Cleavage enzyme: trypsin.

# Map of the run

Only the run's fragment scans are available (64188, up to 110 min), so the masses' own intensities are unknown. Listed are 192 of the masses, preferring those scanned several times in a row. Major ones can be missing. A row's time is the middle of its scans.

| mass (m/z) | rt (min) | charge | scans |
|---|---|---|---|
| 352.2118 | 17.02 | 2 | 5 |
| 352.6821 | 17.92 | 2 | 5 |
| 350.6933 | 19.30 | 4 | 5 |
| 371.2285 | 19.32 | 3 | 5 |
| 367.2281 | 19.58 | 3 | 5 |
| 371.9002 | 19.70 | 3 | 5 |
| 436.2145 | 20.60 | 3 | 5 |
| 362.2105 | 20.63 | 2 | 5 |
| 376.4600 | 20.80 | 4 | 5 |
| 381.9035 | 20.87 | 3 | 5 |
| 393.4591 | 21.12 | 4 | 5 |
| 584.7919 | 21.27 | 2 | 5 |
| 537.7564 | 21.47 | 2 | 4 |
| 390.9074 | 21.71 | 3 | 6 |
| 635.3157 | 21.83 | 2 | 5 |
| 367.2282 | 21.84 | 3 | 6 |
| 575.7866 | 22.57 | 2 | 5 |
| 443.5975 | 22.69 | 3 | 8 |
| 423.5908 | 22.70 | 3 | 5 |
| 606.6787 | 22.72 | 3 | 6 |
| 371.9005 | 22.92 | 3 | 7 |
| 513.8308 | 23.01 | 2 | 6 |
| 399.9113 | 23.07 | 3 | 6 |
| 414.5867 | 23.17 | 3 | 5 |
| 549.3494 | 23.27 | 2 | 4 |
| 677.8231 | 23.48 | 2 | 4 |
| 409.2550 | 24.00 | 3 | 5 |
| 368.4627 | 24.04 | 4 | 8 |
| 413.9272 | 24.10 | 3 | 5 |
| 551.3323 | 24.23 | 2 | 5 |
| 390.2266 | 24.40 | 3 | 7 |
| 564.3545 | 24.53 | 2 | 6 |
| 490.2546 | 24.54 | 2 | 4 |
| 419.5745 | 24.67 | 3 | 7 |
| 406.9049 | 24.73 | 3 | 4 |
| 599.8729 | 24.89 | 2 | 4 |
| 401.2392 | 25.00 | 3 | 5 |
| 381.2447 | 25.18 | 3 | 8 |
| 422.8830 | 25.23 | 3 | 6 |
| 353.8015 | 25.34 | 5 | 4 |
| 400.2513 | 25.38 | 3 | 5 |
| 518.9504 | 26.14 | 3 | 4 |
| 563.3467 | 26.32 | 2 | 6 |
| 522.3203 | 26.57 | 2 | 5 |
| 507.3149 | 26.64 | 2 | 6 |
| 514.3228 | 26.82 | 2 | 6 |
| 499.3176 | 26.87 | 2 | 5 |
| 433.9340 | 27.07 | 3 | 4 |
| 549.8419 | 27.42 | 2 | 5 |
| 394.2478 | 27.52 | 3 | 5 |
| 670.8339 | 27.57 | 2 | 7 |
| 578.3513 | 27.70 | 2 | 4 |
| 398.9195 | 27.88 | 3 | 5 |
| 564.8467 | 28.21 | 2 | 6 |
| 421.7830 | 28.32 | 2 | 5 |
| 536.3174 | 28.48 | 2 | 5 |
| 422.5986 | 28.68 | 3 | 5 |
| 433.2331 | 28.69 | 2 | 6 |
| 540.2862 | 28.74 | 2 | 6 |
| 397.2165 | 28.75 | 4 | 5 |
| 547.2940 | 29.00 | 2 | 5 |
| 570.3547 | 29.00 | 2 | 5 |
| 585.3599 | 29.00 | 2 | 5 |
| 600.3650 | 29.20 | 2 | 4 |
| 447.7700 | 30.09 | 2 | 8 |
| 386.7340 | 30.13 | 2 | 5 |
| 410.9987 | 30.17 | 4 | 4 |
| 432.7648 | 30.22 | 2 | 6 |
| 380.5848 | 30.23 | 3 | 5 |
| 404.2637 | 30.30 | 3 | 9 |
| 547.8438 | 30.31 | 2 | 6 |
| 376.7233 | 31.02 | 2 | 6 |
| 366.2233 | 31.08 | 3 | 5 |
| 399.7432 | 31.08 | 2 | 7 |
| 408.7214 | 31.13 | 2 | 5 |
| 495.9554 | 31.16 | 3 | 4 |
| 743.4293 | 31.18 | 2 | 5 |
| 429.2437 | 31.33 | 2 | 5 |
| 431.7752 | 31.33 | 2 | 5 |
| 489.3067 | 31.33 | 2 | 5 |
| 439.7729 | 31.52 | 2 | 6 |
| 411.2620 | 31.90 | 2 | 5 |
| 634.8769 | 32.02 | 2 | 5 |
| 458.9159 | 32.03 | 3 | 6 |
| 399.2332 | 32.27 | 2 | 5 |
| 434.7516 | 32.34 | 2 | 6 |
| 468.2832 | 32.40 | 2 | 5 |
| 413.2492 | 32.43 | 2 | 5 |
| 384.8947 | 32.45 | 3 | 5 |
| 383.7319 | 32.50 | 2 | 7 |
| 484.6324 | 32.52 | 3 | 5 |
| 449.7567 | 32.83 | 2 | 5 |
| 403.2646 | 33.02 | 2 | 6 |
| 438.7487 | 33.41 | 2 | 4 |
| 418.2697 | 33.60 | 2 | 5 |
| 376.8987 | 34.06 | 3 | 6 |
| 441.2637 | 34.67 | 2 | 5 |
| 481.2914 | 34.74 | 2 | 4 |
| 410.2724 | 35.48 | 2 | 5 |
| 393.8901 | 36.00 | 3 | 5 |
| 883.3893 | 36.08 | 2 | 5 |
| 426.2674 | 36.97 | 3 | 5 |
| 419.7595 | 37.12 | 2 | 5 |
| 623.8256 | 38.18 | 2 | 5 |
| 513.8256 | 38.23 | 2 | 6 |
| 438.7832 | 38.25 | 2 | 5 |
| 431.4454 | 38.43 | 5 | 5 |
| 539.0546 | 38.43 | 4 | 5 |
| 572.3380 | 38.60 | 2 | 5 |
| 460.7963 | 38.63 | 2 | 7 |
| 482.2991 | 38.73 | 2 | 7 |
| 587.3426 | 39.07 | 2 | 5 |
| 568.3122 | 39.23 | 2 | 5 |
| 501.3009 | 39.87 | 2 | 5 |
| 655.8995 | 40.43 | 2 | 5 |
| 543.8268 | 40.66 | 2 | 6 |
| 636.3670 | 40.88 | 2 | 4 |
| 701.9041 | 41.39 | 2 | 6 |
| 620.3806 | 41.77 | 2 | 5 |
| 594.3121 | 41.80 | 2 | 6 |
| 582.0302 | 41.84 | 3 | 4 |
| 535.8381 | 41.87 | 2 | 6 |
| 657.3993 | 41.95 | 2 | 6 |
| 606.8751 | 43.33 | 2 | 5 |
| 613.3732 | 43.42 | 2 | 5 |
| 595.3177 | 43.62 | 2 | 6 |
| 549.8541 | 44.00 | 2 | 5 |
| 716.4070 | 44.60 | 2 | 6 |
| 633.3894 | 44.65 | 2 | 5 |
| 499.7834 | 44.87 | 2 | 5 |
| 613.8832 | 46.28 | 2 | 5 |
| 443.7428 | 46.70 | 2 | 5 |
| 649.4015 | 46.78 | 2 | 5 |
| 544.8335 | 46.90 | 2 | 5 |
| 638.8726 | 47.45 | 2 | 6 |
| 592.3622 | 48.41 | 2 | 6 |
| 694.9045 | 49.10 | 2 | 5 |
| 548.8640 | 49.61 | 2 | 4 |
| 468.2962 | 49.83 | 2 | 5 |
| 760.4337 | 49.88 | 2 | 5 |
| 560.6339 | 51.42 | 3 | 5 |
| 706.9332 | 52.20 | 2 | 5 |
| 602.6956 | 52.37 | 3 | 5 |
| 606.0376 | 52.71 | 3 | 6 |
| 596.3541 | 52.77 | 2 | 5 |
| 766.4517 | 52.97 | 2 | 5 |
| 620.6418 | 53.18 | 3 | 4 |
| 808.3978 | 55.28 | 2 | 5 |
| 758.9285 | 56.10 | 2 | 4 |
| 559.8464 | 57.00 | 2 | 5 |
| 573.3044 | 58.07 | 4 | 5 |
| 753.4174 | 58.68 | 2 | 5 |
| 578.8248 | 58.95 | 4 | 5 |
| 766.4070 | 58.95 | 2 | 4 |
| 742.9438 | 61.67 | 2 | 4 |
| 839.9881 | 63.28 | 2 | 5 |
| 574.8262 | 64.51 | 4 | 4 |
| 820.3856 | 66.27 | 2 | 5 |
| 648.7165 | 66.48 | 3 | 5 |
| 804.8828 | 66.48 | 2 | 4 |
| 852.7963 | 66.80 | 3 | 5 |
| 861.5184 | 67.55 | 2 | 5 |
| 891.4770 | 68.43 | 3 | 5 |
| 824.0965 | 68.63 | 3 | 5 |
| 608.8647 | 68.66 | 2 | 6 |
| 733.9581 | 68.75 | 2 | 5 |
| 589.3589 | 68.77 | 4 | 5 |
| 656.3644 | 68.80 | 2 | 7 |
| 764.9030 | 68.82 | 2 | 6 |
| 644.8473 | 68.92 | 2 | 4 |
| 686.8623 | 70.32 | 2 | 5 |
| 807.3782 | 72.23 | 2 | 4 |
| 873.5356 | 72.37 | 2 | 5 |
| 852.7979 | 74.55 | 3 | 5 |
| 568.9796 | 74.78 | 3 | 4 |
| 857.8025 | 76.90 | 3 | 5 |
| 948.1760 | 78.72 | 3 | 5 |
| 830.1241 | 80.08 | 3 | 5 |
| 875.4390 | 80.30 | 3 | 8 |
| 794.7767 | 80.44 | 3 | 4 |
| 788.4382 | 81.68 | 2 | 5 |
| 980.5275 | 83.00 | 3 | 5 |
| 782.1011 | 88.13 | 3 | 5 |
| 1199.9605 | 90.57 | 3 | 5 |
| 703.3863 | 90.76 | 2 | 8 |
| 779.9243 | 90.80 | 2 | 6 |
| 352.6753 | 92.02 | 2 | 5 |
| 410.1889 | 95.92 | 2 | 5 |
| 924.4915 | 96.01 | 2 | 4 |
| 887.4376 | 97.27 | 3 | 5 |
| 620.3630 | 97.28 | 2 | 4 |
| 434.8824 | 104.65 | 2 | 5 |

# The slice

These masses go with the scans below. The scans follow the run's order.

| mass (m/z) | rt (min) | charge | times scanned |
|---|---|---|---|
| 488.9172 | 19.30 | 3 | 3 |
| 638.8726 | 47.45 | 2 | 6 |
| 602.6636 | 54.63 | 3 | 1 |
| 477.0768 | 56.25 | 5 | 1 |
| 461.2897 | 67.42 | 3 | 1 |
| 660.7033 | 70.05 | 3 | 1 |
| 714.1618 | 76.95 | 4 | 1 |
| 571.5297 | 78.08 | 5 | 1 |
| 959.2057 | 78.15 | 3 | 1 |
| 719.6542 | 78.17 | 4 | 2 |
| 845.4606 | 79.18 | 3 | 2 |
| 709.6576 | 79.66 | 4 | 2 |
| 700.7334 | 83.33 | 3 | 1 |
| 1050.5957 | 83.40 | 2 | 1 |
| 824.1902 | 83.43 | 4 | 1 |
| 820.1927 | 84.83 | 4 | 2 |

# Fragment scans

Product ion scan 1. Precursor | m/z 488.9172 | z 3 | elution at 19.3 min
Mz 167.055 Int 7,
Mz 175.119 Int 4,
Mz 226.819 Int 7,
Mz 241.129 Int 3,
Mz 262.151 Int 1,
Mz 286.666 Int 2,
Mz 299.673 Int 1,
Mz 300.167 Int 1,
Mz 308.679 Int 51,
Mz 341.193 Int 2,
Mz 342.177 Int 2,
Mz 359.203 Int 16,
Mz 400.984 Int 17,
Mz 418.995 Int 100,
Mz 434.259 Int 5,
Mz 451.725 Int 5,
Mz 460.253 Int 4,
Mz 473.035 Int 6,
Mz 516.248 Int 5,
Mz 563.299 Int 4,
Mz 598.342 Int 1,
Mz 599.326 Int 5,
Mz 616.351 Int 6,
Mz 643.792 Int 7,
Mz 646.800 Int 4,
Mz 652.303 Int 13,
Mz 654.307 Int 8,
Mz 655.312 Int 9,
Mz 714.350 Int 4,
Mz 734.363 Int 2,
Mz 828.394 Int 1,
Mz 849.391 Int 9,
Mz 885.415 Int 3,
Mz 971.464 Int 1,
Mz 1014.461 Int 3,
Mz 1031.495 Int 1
Hits:
1) (+304.21)-EEGNDTRPSR | near certain, 99%
Labelled peaks:
y1 175.119
y2 262.151
y5-H2O^2 299.673
y5-NH3^2 300.167
y5^2 308.679
y3-H2O 341.193
y3-NH3 342.177
y3 359.203
b1 434.259
y8^2 451.725
y9^2 516.248
b2 563.299
y5-H2O 598.342
y5-NH3 599.326
y5 616.351
y6-NH3 714.350
b4 734.363
y7-NH3 828.394
b5 849.391
y8-NH3 885.415
y9-NH3 1014.461
y9 1031.495

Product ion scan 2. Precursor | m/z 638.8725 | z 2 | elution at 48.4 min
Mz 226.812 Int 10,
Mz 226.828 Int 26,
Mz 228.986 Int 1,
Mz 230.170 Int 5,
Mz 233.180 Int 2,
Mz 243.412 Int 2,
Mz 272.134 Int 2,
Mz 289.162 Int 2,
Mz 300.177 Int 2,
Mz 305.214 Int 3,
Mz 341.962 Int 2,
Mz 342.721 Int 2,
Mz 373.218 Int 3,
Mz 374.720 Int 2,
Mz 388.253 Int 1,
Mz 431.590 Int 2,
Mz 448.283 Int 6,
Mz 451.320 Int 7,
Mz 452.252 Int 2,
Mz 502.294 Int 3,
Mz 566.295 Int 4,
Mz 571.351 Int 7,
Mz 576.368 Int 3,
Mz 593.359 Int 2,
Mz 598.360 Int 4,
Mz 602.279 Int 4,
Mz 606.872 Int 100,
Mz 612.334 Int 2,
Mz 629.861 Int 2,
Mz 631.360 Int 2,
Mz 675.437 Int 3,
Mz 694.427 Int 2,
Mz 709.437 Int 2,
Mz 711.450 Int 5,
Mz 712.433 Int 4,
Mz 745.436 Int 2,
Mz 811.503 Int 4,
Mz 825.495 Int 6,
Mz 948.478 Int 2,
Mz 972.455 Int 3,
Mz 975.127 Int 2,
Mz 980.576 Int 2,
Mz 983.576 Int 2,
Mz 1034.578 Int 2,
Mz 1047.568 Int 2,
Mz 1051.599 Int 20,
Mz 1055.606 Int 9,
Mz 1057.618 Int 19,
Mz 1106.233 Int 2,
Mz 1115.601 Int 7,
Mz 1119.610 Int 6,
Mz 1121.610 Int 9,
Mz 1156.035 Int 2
Hits:
1) (+304.21)-M(+15.99)NPIVINR | very likely, 90%
Labelled peaks:
y2-NH3 272.134
y2 289.162
cleaved tag 305.214
b1 452.252
b2-CH4SO 502.294
b2 566.295
prec-CH4SO^2 606.872
prec-H2O^2 629.861
y6-NH3 694.427
y6 711.450
b4-CH4SO 712.433
b5-CH4SO 811.503
y7 825.495

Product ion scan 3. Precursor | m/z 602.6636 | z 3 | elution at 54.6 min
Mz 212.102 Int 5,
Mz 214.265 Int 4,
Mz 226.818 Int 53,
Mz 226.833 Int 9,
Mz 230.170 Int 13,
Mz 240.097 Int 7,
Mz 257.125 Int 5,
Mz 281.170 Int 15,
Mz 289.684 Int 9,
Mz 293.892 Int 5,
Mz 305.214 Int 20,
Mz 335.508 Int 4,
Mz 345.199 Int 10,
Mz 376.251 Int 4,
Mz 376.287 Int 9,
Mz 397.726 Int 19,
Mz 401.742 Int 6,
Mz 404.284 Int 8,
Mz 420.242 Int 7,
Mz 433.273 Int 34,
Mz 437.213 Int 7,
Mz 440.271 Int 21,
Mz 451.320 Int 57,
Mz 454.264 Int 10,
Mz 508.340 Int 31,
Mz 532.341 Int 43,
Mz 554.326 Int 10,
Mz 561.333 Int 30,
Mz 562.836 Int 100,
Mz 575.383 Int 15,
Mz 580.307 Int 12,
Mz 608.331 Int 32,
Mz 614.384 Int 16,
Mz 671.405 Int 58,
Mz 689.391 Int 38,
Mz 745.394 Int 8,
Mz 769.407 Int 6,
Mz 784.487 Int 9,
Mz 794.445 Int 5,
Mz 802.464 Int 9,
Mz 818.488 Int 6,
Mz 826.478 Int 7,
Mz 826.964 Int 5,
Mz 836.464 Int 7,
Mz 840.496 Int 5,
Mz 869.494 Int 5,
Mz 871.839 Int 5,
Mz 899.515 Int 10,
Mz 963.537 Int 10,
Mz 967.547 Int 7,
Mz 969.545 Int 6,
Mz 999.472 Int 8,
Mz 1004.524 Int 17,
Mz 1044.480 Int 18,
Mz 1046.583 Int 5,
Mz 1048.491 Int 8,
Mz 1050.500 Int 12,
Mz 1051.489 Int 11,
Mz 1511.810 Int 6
Hits:
1) (+304.21)-QQQLSDMGYK(+304.21) | near certain, 99%
Labelled peaks:
cleaved tag 305.214
b1 433.273
y1 451.320
b2 561.333
y2 614.384
y3 671.405
b3 689.391

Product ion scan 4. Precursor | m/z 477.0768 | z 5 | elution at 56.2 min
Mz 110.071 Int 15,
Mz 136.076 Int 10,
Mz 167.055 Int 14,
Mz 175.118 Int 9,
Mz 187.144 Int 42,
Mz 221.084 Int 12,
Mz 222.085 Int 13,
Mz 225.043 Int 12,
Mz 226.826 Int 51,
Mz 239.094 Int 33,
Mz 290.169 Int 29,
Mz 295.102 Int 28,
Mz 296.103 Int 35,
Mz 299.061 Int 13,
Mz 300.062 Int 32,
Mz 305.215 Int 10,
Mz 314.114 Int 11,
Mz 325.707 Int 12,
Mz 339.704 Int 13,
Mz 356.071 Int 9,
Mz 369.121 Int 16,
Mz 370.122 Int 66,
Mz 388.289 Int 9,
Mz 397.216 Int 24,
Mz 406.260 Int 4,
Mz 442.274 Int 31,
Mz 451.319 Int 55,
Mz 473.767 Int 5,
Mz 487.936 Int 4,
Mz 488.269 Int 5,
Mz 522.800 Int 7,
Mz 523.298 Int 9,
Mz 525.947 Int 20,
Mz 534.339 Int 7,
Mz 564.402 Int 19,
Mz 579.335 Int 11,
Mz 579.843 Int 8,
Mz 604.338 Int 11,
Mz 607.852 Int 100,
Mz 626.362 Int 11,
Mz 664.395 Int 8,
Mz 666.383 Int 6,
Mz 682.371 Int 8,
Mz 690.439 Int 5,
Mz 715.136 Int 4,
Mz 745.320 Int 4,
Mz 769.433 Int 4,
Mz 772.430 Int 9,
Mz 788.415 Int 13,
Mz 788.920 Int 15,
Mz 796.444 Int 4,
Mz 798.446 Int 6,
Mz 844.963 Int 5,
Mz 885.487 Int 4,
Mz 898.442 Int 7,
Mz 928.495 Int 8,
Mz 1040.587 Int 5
Hits:
1) (+304.21)-HHVDVGQIRDNLEIK(+304.21) | near certain, 99%
Labelled peaks:
immonium H 110.071
b2^2 290.169
cleaved tag 305.215
b3^2 339.704
b4^2 397.216
b1 442.274
y1 451.319
b10^3 487.936
b10^3 isotope 488.269
b11^3 525.947
y2 564.402
b2 579.335
b11^2 788.415
b11^2 isotope 788.920
b12^2 844.963

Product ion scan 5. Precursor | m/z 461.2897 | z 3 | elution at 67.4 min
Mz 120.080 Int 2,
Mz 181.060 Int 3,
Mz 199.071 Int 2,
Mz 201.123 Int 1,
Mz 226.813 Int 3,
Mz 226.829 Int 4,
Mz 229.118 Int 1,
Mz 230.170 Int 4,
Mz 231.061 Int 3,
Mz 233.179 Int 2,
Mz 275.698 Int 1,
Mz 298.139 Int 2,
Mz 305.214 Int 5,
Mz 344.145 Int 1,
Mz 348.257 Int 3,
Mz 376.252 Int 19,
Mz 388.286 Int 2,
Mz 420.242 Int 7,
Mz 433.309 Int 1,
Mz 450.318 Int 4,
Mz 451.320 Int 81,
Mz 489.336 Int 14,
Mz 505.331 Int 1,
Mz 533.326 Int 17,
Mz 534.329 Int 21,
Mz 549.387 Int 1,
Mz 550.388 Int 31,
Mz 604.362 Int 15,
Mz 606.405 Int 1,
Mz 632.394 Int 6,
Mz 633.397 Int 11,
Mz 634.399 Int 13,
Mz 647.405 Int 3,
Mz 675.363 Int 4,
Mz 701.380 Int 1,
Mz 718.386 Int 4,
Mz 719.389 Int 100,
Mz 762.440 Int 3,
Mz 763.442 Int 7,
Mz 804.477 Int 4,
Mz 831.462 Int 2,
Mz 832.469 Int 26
Hits:
1) (+304.21)-ALDDLVK(+304.21) | toss-up, 50%
2) (+304.21)-AIDDLVK(+304.21) | toss-up, 50%
Mass alone cannot separate the I and L versions.
Labelled peaks for the leading candidate:
int(LD-CO) 201.123
int(LD) 229.118
int(DD) 231.061
y2^2 275.698
cleaved tag 305.214
int(LDD) 344.145
a1 348.257
b1 376.252
y1-H2O 433.309
y1 451.320
b2 489.336
y2 550.388
b3 604.362
b4-H2O 701.380
b4 719.389
a5 804.477
b5 832.469

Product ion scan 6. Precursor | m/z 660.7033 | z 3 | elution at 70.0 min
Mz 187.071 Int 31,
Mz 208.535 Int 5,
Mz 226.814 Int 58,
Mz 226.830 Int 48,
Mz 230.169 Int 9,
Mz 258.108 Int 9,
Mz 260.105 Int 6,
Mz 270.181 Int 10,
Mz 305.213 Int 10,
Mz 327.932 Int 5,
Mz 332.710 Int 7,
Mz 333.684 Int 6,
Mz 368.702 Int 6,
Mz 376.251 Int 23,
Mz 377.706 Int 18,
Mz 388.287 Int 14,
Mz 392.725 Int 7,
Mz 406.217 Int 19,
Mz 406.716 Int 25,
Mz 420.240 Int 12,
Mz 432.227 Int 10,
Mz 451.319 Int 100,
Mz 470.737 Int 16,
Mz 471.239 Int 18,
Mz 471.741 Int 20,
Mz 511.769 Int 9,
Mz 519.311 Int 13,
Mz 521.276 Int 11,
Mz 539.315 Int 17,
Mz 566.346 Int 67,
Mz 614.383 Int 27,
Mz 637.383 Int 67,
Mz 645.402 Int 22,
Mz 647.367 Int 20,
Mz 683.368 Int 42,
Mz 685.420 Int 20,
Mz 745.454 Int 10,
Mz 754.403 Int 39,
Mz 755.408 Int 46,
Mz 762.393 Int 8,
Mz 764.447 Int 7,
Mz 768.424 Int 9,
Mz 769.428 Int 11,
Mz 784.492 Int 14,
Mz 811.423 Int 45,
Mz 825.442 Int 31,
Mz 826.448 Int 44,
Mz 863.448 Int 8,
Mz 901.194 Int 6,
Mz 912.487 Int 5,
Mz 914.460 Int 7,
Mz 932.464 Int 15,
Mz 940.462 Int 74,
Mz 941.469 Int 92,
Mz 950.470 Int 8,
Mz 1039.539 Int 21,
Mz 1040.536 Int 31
Hits:
1) (+304.21)-DVQN(+0.98)TSFVVAYK(+304.21) | near certain, 98%
Labelled peaks:
cleaved tag 305.213
b1 420.240
y1 451.319
b2 519.311
y2 614.383
b3 647.367
y3 685.420
b4 762.393
y4 784.492
b5 863.448
b6-H2O 932.464
b6 950.470

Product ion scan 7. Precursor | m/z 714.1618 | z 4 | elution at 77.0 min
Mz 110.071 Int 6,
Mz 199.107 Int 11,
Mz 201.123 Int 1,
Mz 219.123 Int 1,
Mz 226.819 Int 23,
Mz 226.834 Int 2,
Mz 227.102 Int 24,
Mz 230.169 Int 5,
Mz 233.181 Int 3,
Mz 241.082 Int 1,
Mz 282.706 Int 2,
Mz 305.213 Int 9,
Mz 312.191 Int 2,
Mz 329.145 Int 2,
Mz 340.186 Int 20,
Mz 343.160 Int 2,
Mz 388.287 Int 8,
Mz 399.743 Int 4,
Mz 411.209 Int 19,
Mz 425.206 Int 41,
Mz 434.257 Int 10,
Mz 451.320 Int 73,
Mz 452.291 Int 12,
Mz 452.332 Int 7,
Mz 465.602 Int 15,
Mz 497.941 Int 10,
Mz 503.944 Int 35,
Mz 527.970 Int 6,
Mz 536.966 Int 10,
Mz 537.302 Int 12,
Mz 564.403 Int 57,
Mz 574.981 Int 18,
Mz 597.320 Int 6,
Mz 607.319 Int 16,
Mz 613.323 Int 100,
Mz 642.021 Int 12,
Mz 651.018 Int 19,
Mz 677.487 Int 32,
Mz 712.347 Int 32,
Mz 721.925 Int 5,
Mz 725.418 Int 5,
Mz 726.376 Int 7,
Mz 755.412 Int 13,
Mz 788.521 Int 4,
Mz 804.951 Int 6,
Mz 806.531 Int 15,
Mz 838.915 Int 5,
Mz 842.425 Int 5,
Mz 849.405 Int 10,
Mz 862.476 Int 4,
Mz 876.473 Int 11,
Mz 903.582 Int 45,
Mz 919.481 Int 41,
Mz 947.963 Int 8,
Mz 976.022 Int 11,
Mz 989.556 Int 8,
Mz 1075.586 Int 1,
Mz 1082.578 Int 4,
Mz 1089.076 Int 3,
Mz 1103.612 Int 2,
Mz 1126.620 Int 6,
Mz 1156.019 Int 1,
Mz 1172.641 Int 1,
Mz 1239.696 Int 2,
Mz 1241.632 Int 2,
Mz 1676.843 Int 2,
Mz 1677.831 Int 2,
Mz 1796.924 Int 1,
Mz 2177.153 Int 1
Hits:
1) (+304.21)-EYDHIK(+304.21)DVNDLPELLK(+304.21) | near certain, 99%
Labelled peaks:
immonium H 110.071
int(PE-CO) 199.107
int(PE) 227.102
y2^2 282.706
cleaved tag 305.213
int(DVN) 329.145
int(LPE) 340.186
int(NDL) 343.160
b4^2 425.206
b1 434.257
y1 451.320
y5^2 452.291
b6^3 465.602
b7^3 503.944
b8^3 536.966
b8^3 isotope 537.302
y2 564.403
b9^3 574.981
b2 597.320
b10^3 613.323
b11^3 651.018
y3 677.487
b3 712.347
b13^3 726.376
b7^2 755.412
y4-H2O 788.521
b8^2 804.951
y4 806.531
b4 849.405
y5 903.582
b10^2 919.481
b11^2 976.022
b13^2 1089.076
b13 2177.153

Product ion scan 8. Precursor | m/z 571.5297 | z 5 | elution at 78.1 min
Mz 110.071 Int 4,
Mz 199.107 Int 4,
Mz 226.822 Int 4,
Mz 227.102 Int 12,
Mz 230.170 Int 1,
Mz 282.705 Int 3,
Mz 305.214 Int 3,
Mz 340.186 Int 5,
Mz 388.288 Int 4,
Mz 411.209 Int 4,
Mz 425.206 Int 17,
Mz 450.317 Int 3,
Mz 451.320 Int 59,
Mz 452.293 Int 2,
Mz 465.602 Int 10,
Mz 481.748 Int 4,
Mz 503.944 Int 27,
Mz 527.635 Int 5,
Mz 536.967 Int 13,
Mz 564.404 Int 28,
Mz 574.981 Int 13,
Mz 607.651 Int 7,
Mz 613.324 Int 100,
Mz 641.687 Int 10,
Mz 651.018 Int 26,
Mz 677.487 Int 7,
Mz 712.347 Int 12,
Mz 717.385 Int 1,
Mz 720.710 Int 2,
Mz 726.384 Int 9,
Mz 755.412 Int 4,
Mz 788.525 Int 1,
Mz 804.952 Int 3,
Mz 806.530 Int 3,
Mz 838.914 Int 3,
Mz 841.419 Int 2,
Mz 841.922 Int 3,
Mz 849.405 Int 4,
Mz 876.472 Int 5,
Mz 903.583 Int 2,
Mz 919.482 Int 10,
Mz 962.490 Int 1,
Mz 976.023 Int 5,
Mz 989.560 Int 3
The same neutral mass as scan 7, at another charge. Recurring here: scan 7's b13^3, y1, y2, y2^2, y3, y4, y5 and y5^2.
Hits:
1) (+304.21)-EYDHIK(+304.21)DVNDLPELLK(+304.21) | near certain, 99%
Labelled peaks:
immonium H 110.071
int(PE-CO) 199.107
int(PE) 227.102
y2^2 282.705
cleaved tag 305.214
int(LPE) 340.186
b4^2 425.206
y1 451.320
y5^2 452.293
b6^3 465.602
b5^2 481.748
b7^3 503.944
b8^3 536.967
y2 564.404
b9^3 574.981
b10^3 613.324
b11^3 651.018
y3 677.487
b3 712.347
b13^3 726.384
b7^2 755.412
y4-H2O 788.525
b8^2 804.952
y4 806.530
b4 849.405
y5 903.583
b10^2 919.482
b5 962.490
b11^2 976.023

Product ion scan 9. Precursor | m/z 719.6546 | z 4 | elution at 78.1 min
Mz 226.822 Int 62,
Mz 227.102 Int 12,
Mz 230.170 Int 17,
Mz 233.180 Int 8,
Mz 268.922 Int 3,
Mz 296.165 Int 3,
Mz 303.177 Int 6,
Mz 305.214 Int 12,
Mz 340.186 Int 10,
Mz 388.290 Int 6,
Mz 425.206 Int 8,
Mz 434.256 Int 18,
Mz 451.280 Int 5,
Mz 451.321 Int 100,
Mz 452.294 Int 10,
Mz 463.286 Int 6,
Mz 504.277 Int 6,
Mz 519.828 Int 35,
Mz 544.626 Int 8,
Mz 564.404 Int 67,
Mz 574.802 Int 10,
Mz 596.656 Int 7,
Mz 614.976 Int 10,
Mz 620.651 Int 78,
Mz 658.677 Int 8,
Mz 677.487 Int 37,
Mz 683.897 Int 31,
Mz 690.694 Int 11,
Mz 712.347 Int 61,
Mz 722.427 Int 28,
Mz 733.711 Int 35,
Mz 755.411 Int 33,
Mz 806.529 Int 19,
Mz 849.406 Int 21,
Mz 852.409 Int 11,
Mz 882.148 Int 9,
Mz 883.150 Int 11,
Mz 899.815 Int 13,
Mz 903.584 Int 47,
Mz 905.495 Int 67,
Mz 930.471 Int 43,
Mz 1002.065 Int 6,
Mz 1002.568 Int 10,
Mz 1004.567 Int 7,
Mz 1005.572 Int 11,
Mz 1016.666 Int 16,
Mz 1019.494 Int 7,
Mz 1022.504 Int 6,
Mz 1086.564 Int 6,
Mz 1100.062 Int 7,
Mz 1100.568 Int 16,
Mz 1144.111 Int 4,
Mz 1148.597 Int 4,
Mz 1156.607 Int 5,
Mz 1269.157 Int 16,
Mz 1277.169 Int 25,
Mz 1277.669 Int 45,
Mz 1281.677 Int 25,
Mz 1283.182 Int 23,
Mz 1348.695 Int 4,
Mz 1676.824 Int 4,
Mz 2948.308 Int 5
Against scan 7, the neutral mass is about 21.97 Da heavier. Recurring here: that scan's b4^2, b7^2, y1, y2, y3, y4, y5 and y5^2. Shifted by that mass, divided by the ion's charge: scan 7's b10^2 to 930.471, b10^3 to 620.651, b13^2 to 1100.062, b13^3 to 733.711.
Hits:
1) (+304.21)-EYDHIK(+304.21)DVNDLPELLK(+304.21) plus a sodium ion in place of a proton (+21.982 Da), site not determined | very likely, 90%
Labelled peaks:
int(PE) 227.102
cleaved tag 305.214
int(LPE) 340.186
b4^2 425.206
b1 434.256
y1 451.321
y5^2 452.294
y2 564.404
b10^3 620.651
y3 677.487
y9^2 683.897
b12^3 690.694
b3 712.347
b13^3 733.711
b7^2 755.411
y4 806.529
b4 849.406
y5 903.584
b10^2 930.471
y6 1016.666
b13^2 1100.062
b13^2 isotope 1100.568
b14^2 1156.607

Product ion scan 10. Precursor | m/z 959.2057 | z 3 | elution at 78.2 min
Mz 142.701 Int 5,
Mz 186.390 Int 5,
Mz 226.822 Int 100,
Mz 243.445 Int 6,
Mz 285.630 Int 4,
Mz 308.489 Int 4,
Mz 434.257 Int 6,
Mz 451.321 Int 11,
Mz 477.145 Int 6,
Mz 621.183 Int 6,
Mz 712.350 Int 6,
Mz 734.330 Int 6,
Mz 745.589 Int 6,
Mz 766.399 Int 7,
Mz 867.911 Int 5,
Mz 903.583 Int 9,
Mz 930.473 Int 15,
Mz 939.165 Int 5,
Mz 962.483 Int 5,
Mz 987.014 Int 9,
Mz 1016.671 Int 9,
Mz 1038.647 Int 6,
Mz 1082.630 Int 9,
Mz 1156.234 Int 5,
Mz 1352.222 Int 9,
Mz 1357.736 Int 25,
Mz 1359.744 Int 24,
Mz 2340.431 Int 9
Hits:
1) (+304.21)-EYDHIK(+304.21)DVNDLPELLK(+304.21) with a sodium ion in place of a proton (+21.982 Da) (unlocalised) | toss-up, 40%
Labelled peaks:
b1 434.257
y1 451.321
b3 712.350
b7^2 766.399
y5 903.583
b10^2 930.473
b5 962.483
b11^2 987.014
y6 1016.671
y13^2 1082.630

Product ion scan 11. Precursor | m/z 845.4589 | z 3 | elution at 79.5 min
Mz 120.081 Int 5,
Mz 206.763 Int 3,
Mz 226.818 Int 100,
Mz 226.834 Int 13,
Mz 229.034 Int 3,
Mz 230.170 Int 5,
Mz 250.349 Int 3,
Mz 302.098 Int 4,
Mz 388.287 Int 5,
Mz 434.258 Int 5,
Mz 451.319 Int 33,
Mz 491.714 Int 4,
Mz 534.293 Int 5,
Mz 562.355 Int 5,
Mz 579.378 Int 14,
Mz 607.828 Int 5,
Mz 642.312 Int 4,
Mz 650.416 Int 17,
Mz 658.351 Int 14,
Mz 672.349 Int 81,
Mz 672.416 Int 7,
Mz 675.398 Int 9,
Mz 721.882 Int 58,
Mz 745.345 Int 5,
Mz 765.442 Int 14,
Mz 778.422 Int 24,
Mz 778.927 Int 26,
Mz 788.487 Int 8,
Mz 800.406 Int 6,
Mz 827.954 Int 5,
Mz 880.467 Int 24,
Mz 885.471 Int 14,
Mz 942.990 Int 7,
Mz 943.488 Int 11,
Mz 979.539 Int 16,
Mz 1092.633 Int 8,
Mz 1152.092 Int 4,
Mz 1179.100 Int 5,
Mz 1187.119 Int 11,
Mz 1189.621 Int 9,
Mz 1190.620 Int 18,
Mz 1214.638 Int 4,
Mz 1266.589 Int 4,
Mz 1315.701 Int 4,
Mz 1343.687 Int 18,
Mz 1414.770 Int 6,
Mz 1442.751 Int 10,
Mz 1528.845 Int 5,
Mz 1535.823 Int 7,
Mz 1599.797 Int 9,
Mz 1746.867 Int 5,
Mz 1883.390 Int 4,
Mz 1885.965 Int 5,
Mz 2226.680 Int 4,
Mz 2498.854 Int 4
Hits:
1) (+304.21)-TRAETFGFEVIVDDAQK(+304.21) | near certain, 99%
Labelled peaks:
immonium F 120.081
int(DDA) 302.098
y1 451.319
b7^2 534.293
y2 579.378
b8^2 607.828
y3 650.416
b9^2 672.349
b10^2 721.882
y4 765.442
b11^2 778.422
b11^2 isotope 778.927
b12^2 827.954
y5 880.467
b13^2 885.471
b14^2 942.990
b14^2 isotope 943.488
y6 979.539
b8 1214.638
a9 1315.701
b9 1343.687
a10 1414.770
b10 1442.751

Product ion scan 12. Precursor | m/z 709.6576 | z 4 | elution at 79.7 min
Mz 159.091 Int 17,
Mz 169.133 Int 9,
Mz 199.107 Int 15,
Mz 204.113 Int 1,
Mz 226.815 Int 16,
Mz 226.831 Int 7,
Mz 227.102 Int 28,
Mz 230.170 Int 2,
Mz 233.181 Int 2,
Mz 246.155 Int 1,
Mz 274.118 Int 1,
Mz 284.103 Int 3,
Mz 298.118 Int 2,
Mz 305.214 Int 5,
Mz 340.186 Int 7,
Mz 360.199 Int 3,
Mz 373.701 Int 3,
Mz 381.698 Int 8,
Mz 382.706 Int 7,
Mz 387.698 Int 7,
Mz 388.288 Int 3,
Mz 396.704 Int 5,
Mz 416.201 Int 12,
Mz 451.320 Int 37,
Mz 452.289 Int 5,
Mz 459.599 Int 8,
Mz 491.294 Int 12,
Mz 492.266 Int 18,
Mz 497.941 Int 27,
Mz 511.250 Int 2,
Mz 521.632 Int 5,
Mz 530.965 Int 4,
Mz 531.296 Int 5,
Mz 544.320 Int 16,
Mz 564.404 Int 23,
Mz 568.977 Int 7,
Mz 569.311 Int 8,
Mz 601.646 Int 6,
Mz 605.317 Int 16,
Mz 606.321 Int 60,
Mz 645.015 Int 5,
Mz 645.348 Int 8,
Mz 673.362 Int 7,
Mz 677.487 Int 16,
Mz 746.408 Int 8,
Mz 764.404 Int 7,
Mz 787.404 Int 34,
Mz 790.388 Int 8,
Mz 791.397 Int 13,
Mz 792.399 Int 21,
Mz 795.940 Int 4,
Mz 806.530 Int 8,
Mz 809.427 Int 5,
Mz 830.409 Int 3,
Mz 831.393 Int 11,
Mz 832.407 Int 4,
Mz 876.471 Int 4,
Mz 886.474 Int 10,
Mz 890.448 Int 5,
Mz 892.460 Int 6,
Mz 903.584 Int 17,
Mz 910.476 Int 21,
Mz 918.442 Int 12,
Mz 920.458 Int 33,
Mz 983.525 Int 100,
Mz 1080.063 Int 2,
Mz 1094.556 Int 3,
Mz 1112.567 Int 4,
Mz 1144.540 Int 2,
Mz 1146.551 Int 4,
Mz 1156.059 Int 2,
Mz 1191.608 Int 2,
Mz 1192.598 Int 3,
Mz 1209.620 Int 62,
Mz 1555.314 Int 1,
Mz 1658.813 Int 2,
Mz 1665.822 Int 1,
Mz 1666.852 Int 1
Compared with scan 8, the neutral mass is about 18.01 Da lighter. Recurring here: that scan's y1, y2, y3, y4 and y5. Shifted by that mass, divided by the ion's charge: scan 8's b4 to 831.393, b4^2 to 416.201, b6^3 to 459.599, b7^2 to 746.408, b7^3 to 497.941.
Hits:
1) (+304.21)-EYD(-18.01)HIK(+304.21)DVNDLPELLK(+304.21) | toss-up, 55%
2) (+304.21)-E(-18.01)YDHIK(+304.21)DVNDLPELLK(+304.21) | long shot, 30%
Localization is not certain.
Labelled peaks for the leading candidate:
cleaved tag 305.214
int(LPE) 340.186
b4^2 416.201
y1 451.320
b6^3 459.599
b7^3 497.941
b8^3 530.965
b8^3 isotope 531.296
y2 564.404
b9^3 568.977
b9^3 isotope 569.311
b11^3 645.015
b11^3 isotope 645.348
y3 677.487
b7^2 746.408
b8^2 795.940
y4 806.530
b4 831.393
y5 903.584
b10^2 910.476
b13^2 1080.063

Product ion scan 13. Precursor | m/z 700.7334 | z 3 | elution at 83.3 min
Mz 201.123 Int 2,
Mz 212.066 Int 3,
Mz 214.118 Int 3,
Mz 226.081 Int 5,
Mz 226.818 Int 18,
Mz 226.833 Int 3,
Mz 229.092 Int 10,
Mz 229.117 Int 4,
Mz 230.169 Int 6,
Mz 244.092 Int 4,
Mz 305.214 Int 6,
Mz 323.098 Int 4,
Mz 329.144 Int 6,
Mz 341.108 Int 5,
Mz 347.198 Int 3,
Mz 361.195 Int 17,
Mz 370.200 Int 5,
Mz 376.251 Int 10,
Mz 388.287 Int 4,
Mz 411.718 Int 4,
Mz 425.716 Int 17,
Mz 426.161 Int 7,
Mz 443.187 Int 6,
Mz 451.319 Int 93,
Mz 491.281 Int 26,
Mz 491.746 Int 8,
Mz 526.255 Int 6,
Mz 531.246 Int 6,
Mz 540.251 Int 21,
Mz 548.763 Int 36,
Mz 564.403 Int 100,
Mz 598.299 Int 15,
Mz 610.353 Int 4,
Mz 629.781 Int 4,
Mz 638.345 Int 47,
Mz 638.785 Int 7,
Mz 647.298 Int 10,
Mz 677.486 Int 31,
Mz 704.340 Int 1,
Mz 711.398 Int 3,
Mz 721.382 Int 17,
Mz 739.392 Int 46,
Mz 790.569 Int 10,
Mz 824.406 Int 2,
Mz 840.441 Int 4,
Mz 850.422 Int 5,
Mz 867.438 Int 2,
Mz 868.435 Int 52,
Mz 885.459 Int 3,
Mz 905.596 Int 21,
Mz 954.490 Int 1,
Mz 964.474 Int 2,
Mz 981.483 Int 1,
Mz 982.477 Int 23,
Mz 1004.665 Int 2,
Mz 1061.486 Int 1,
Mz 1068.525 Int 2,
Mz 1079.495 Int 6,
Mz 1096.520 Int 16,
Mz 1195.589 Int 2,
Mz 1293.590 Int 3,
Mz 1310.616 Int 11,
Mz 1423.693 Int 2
Hits:
1) (+304.21)-ADFTENNVDLLLK(+304.21) | near certain, 99%
Labelled peaks:
int(DL-CO) 201.123
int(NV) 214.118
int(EN-H2O) 226.081
int(NN) 229.092
int(DL) 229.117
int(EN) 244.092
cleaved tag 305.214
int(NVD) 329.144
b1 376.251
int(NNVD) 443.187
y1 451.319
b2 491.281
y2 564.403
a3 610.353
b3 638.345
y3 677.486
a4 711.398
b4-H2O 721.382
b4 739.392
y4 790.569
a5 840.441
b5-H2O 850.422
b5 868.435
y5 905.596
b6-H2O 964.474
b6 982.477
y6 1004.665
a7 1068.525
b7-NH3 1079.495
b7 1096.520
b8 1195.589
b9-NH3 1293.590
b9 1310.616
b10 1423.693

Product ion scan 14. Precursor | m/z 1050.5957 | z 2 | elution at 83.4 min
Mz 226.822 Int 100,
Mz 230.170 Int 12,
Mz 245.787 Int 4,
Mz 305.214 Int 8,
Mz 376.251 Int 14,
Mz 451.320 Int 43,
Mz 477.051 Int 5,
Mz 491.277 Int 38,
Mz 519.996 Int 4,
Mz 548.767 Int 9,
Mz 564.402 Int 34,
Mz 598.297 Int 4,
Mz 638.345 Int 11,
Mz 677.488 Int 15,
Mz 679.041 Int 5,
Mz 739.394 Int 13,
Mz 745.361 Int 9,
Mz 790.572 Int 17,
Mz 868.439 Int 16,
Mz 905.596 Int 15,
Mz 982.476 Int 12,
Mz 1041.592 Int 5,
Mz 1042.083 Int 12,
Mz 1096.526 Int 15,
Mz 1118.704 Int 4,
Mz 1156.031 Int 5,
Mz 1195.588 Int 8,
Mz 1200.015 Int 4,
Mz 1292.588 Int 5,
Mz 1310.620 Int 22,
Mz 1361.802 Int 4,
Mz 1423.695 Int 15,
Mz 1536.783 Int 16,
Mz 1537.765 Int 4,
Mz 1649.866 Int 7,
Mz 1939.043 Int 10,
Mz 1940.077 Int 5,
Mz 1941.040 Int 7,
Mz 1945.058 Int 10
Same neutral mass as scan 13, at another charge and at about the same time. Recurring here: scan 13's b8, b9, b10, y1, y2, y3, y4 and y5.
Hits:
1) (+304.21)-ADFTENNVDLLLK(+304.21) | near certain, 99%
Labelled peaks:
cleaved tag 305.214
b1 376.251
y1 451.320
b2 491.277
y2 564.402
b3 638.345
y3 677.488
b4 739.394
y4 790.572
b5 868.439
y5 905.596
b6 982.476
prec-H2O^2 1041.592
prec-NH3^2 1042.083
b7 1096.526
y7 1118.704
b8 1195.588
b9 1310.620
y9 1361.802
b10 1423.695
b11 1536.783
b12 1649.866

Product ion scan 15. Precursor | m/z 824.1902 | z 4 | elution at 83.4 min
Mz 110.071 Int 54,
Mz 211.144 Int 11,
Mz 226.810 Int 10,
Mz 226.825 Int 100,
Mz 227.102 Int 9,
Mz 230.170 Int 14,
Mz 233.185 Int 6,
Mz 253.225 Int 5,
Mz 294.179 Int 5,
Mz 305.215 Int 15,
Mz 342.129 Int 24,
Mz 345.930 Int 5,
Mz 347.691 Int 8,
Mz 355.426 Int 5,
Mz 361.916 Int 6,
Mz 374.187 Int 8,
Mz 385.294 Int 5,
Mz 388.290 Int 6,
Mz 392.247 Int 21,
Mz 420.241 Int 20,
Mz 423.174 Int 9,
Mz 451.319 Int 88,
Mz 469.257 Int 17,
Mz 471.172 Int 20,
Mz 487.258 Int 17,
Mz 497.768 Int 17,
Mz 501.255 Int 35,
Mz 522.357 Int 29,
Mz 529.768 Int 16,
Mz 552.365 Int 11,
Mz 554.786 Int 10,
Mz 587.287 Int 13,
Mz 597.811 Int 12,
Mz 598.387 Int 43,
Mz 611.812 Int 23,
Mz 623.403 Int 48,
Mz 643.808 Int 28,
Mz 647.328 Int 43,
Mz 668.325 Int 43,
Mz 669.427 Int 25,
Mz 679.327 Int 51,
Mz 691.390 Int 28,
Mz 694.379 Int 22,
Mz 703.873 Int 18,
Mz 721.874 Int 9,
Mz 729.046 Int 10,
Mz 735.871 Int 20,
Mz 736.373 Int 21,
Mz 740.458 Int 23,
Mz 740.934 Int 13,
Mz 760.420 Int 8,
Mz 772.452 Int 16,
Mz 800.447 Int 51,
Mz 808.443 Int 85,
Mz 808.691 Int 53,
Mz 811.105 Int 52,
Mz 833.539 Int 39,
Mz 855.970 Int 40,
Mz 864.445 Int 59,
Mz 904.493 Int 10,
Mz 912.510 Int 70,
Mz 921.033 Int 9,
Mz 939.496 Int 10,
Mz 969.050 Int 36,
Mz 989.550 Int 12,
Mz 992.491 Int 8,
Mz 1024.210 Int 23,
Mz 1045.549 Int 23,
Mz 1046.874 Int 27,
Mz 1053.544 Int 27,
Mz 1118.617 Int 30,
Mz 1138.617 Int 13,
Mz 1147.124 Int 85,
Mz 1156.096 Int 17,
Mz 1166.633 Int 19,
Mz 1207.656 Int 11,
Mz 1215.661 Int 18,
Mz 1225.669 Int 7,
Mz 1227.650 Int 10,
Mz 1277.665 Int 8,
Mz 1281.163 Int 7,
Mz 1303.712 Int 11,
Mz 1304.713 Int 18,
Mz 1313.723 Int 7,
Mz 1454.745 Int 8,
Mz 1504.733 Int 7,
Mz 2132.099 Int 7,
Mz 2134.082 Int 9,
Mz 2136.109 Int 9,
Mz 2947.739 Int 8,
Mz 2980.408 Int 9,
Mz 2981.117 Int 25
Hits:
1) (+304.21)-DM(+15.99)TPVHGNNAILTIDRDIQEAAFK(+304.21) | near certain, 99%
Labelled peaks:
immonium H 110.071
cleaved tag 305.215
a1 392.247
b1 420.241
int(HGNN) 423.174
y1 451.319
b6^2 501.255
b7^2 529.768
y2 598.387
b9^2 643.808
b3 668.325
y3 669.427
b10^2 679.327
y9^2 691.390
b11^2 735.871
b11^2 isotope 736.373
y4 740.458
b5-CH4SO 800.447
y12^2 855.970
b5 864.445
y13^2 912.510
y14^2 969.050
y17^2 1118.617
y18-NH3^2 1138.617
y18^2 1147.124
y8-H2O 1207.656
y19^2 1215.661
y8 1225.669
y21-H2O^2 1304.713
y21^2 1313.723

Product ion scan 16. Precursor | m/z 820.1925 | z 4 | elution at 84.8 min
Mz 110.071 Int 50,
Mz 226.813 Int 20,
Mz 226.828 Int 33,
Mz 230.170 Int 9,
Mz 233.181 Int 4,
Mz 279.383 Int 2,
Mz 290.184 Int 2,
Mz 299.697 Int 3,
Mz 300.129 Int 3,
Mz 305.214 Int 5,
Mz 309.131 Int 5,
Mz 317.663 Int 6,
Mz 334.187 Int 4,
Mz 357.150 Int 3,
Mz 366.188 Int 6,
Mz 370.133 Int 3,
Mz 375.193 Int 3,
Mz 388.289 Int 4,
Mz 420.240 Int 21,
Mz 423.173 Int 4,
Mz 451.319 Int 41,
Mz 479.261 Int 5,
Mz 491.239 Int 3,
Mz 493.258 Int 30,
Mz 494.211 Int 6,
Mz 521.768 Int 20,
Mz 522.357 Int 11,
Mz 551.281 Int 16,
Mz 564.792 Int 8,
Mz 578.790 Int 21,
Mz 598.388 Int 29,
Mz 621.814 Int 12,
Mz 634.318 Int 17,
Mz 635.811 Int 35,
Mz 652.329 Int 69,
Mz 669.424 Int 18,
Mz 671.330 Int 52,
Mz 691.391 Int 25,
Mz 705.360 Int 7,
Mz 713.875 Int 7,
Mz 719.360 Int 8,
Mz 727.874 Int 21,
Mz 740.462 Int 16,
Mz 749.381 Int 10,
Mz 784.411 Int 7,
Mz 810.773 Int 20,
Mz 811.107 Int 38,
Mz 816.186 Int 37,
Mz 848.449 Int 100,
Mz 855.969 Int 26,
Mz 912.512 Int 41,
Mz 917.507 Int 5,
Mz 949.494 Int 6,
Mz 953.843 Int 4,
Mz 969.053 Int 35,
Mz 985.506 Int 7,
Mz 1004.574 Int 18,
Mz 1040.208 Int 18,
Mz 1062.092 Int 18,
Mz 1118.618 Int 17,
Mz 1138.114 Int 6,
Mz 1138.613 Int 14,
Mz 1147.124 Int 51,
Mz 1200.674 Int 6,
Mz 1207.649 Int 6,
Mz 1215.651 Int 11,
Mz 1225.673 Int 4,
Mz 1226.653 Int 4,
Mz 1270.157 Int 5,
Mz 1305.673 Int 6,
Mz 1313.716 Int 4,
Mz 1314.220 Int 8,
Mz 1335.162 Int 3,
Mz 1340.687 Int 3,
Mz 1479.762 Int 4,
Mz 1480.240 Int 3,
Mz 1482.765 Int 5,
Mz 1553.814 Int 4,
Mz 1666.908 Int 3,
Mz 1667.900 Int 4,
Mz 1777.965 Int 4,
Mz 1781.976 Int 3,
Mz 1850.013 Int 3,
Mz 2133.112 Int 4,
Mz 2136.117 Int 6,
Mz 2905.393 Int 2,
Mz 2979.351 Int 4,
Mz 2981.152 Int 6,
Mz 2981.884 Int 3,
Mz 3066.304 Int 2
Compared with scan 15, this peptide measures about 15.99 Da lighter. The peaks in common include scan 15's y9^2, y12^2, y13^2, y14^2, y17^2, y18^2, y19^2 and y21^2. Shifted by that mass, divided by the ion's charge: scan 15's b3 to 652.329, b5 to 848.449, b6^2 to 493.258, b7^2 to 521.768, b9^2 to 635.811.
Hits:
1) (+304.21)-DMTPVHGNNAILTIDRDIQEAAFK(+304.21) | near certain, 99%
Labelled peaks:
immonium H 110.071
y2^2 299.697
int(NNA) 300.129
cleaved tag 305.214
int(HGN) 309.131
int(PVH) 334.187
int(GNNA) 357.150
b1 420.240
int(HGNN) 423.173
y1 451.319
b6^2 493.258
b7^2 521.768
b2 551.281
b8^2 578.790
y2 598.388
b3-H2O 634.318
b9^2 635.811
b3 652.329
y3 669.424
b10^2 671.330
y9^2 691.391
b11-NH3^2 719.360
b11^2 727.874
y4 740.462
b4 749.381
b12^2 784.411
y19^3 810.773
y19^3 isotope 811.107
b5 848.449
y12^2 855.969
y13^2 912.512
y14^2 969.053
b6 985.506
y15^2 1004.574
y17^2 1118.618
y18-H2O^2 1138.114
y18-NH3^2 1138.613
y18^2 1147.124
y19^2 1215.651
y8 1225.673
y21^2 1313.716
y21^2 isotope 1314.220
b22^2 1340.687
y10-NH3 1479.762

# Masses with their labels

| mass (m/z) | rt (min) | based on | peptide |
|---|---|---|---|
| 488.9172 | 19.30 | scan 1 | (+304.21)-EEGNDTRPSR |
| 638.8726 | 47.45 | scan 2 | (+304.21)-M(+15.99)NPIVINR |
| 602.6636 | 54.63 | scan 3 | (+304.21)-QQQLSDMGYK(+304.21) |
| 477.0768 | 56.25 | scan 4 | (+304.21)-HHVDVGQIRDNLEIK(+304.21) |
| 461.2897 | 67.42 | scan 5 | (+304.21)-ALDDLVK(+304.21) (I or L uncertain) |
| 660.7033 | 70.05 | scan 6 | (+304.21)-DVQN(+0.98)TSFVVAYK(+304.21) |
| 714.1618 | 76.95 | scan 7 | (+304.21)-EYDHIK(+304.21)DVNDLPELLK(+304.21) |
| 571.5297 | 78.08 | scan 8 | (+304.21)-EYDHIK(+304.21)DVNDLPELLK(+304.21) |
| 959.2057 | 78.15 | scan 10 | (+304.21)-EYDHIK(+304.21)DVNDLPELLK(+304.21) and a sodium ion in place of a proton (+21.982 Da), position not fixed by the fragments (only a guess) |
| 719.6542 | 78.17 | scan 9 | (+304.21)-EYDHIK(+304.21)DVNDLPELLK(+304.21) plus a sodium ion in place of a proton (+21.982 Da), site not determined |
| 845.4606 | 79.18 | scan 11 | (+304.21)-TRAETFGFEVIVDDAQK(+304.21) |
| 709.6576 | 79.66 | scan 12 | (+304.21)-EYD(-18.01)HIK(+304.21)DVNDLPELLK(+304.21) (site uncertain) |
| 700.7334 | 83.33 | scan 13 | (+304.21)-ADFTENNVDLLLK(+304.21) |
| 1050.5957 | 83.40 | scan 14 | (+304.21)-ADFTENNVDLLLK(+304.21) |
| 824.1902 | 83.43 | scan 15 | (+304.21)-DM(+15.99)TPVHGNNAILTIDRDIQEAAFK(+304.21) |
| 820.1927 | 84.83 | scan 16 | (+304.21)-DMTPVHGNNAILTIDRDIQEAAFK(+304.21) |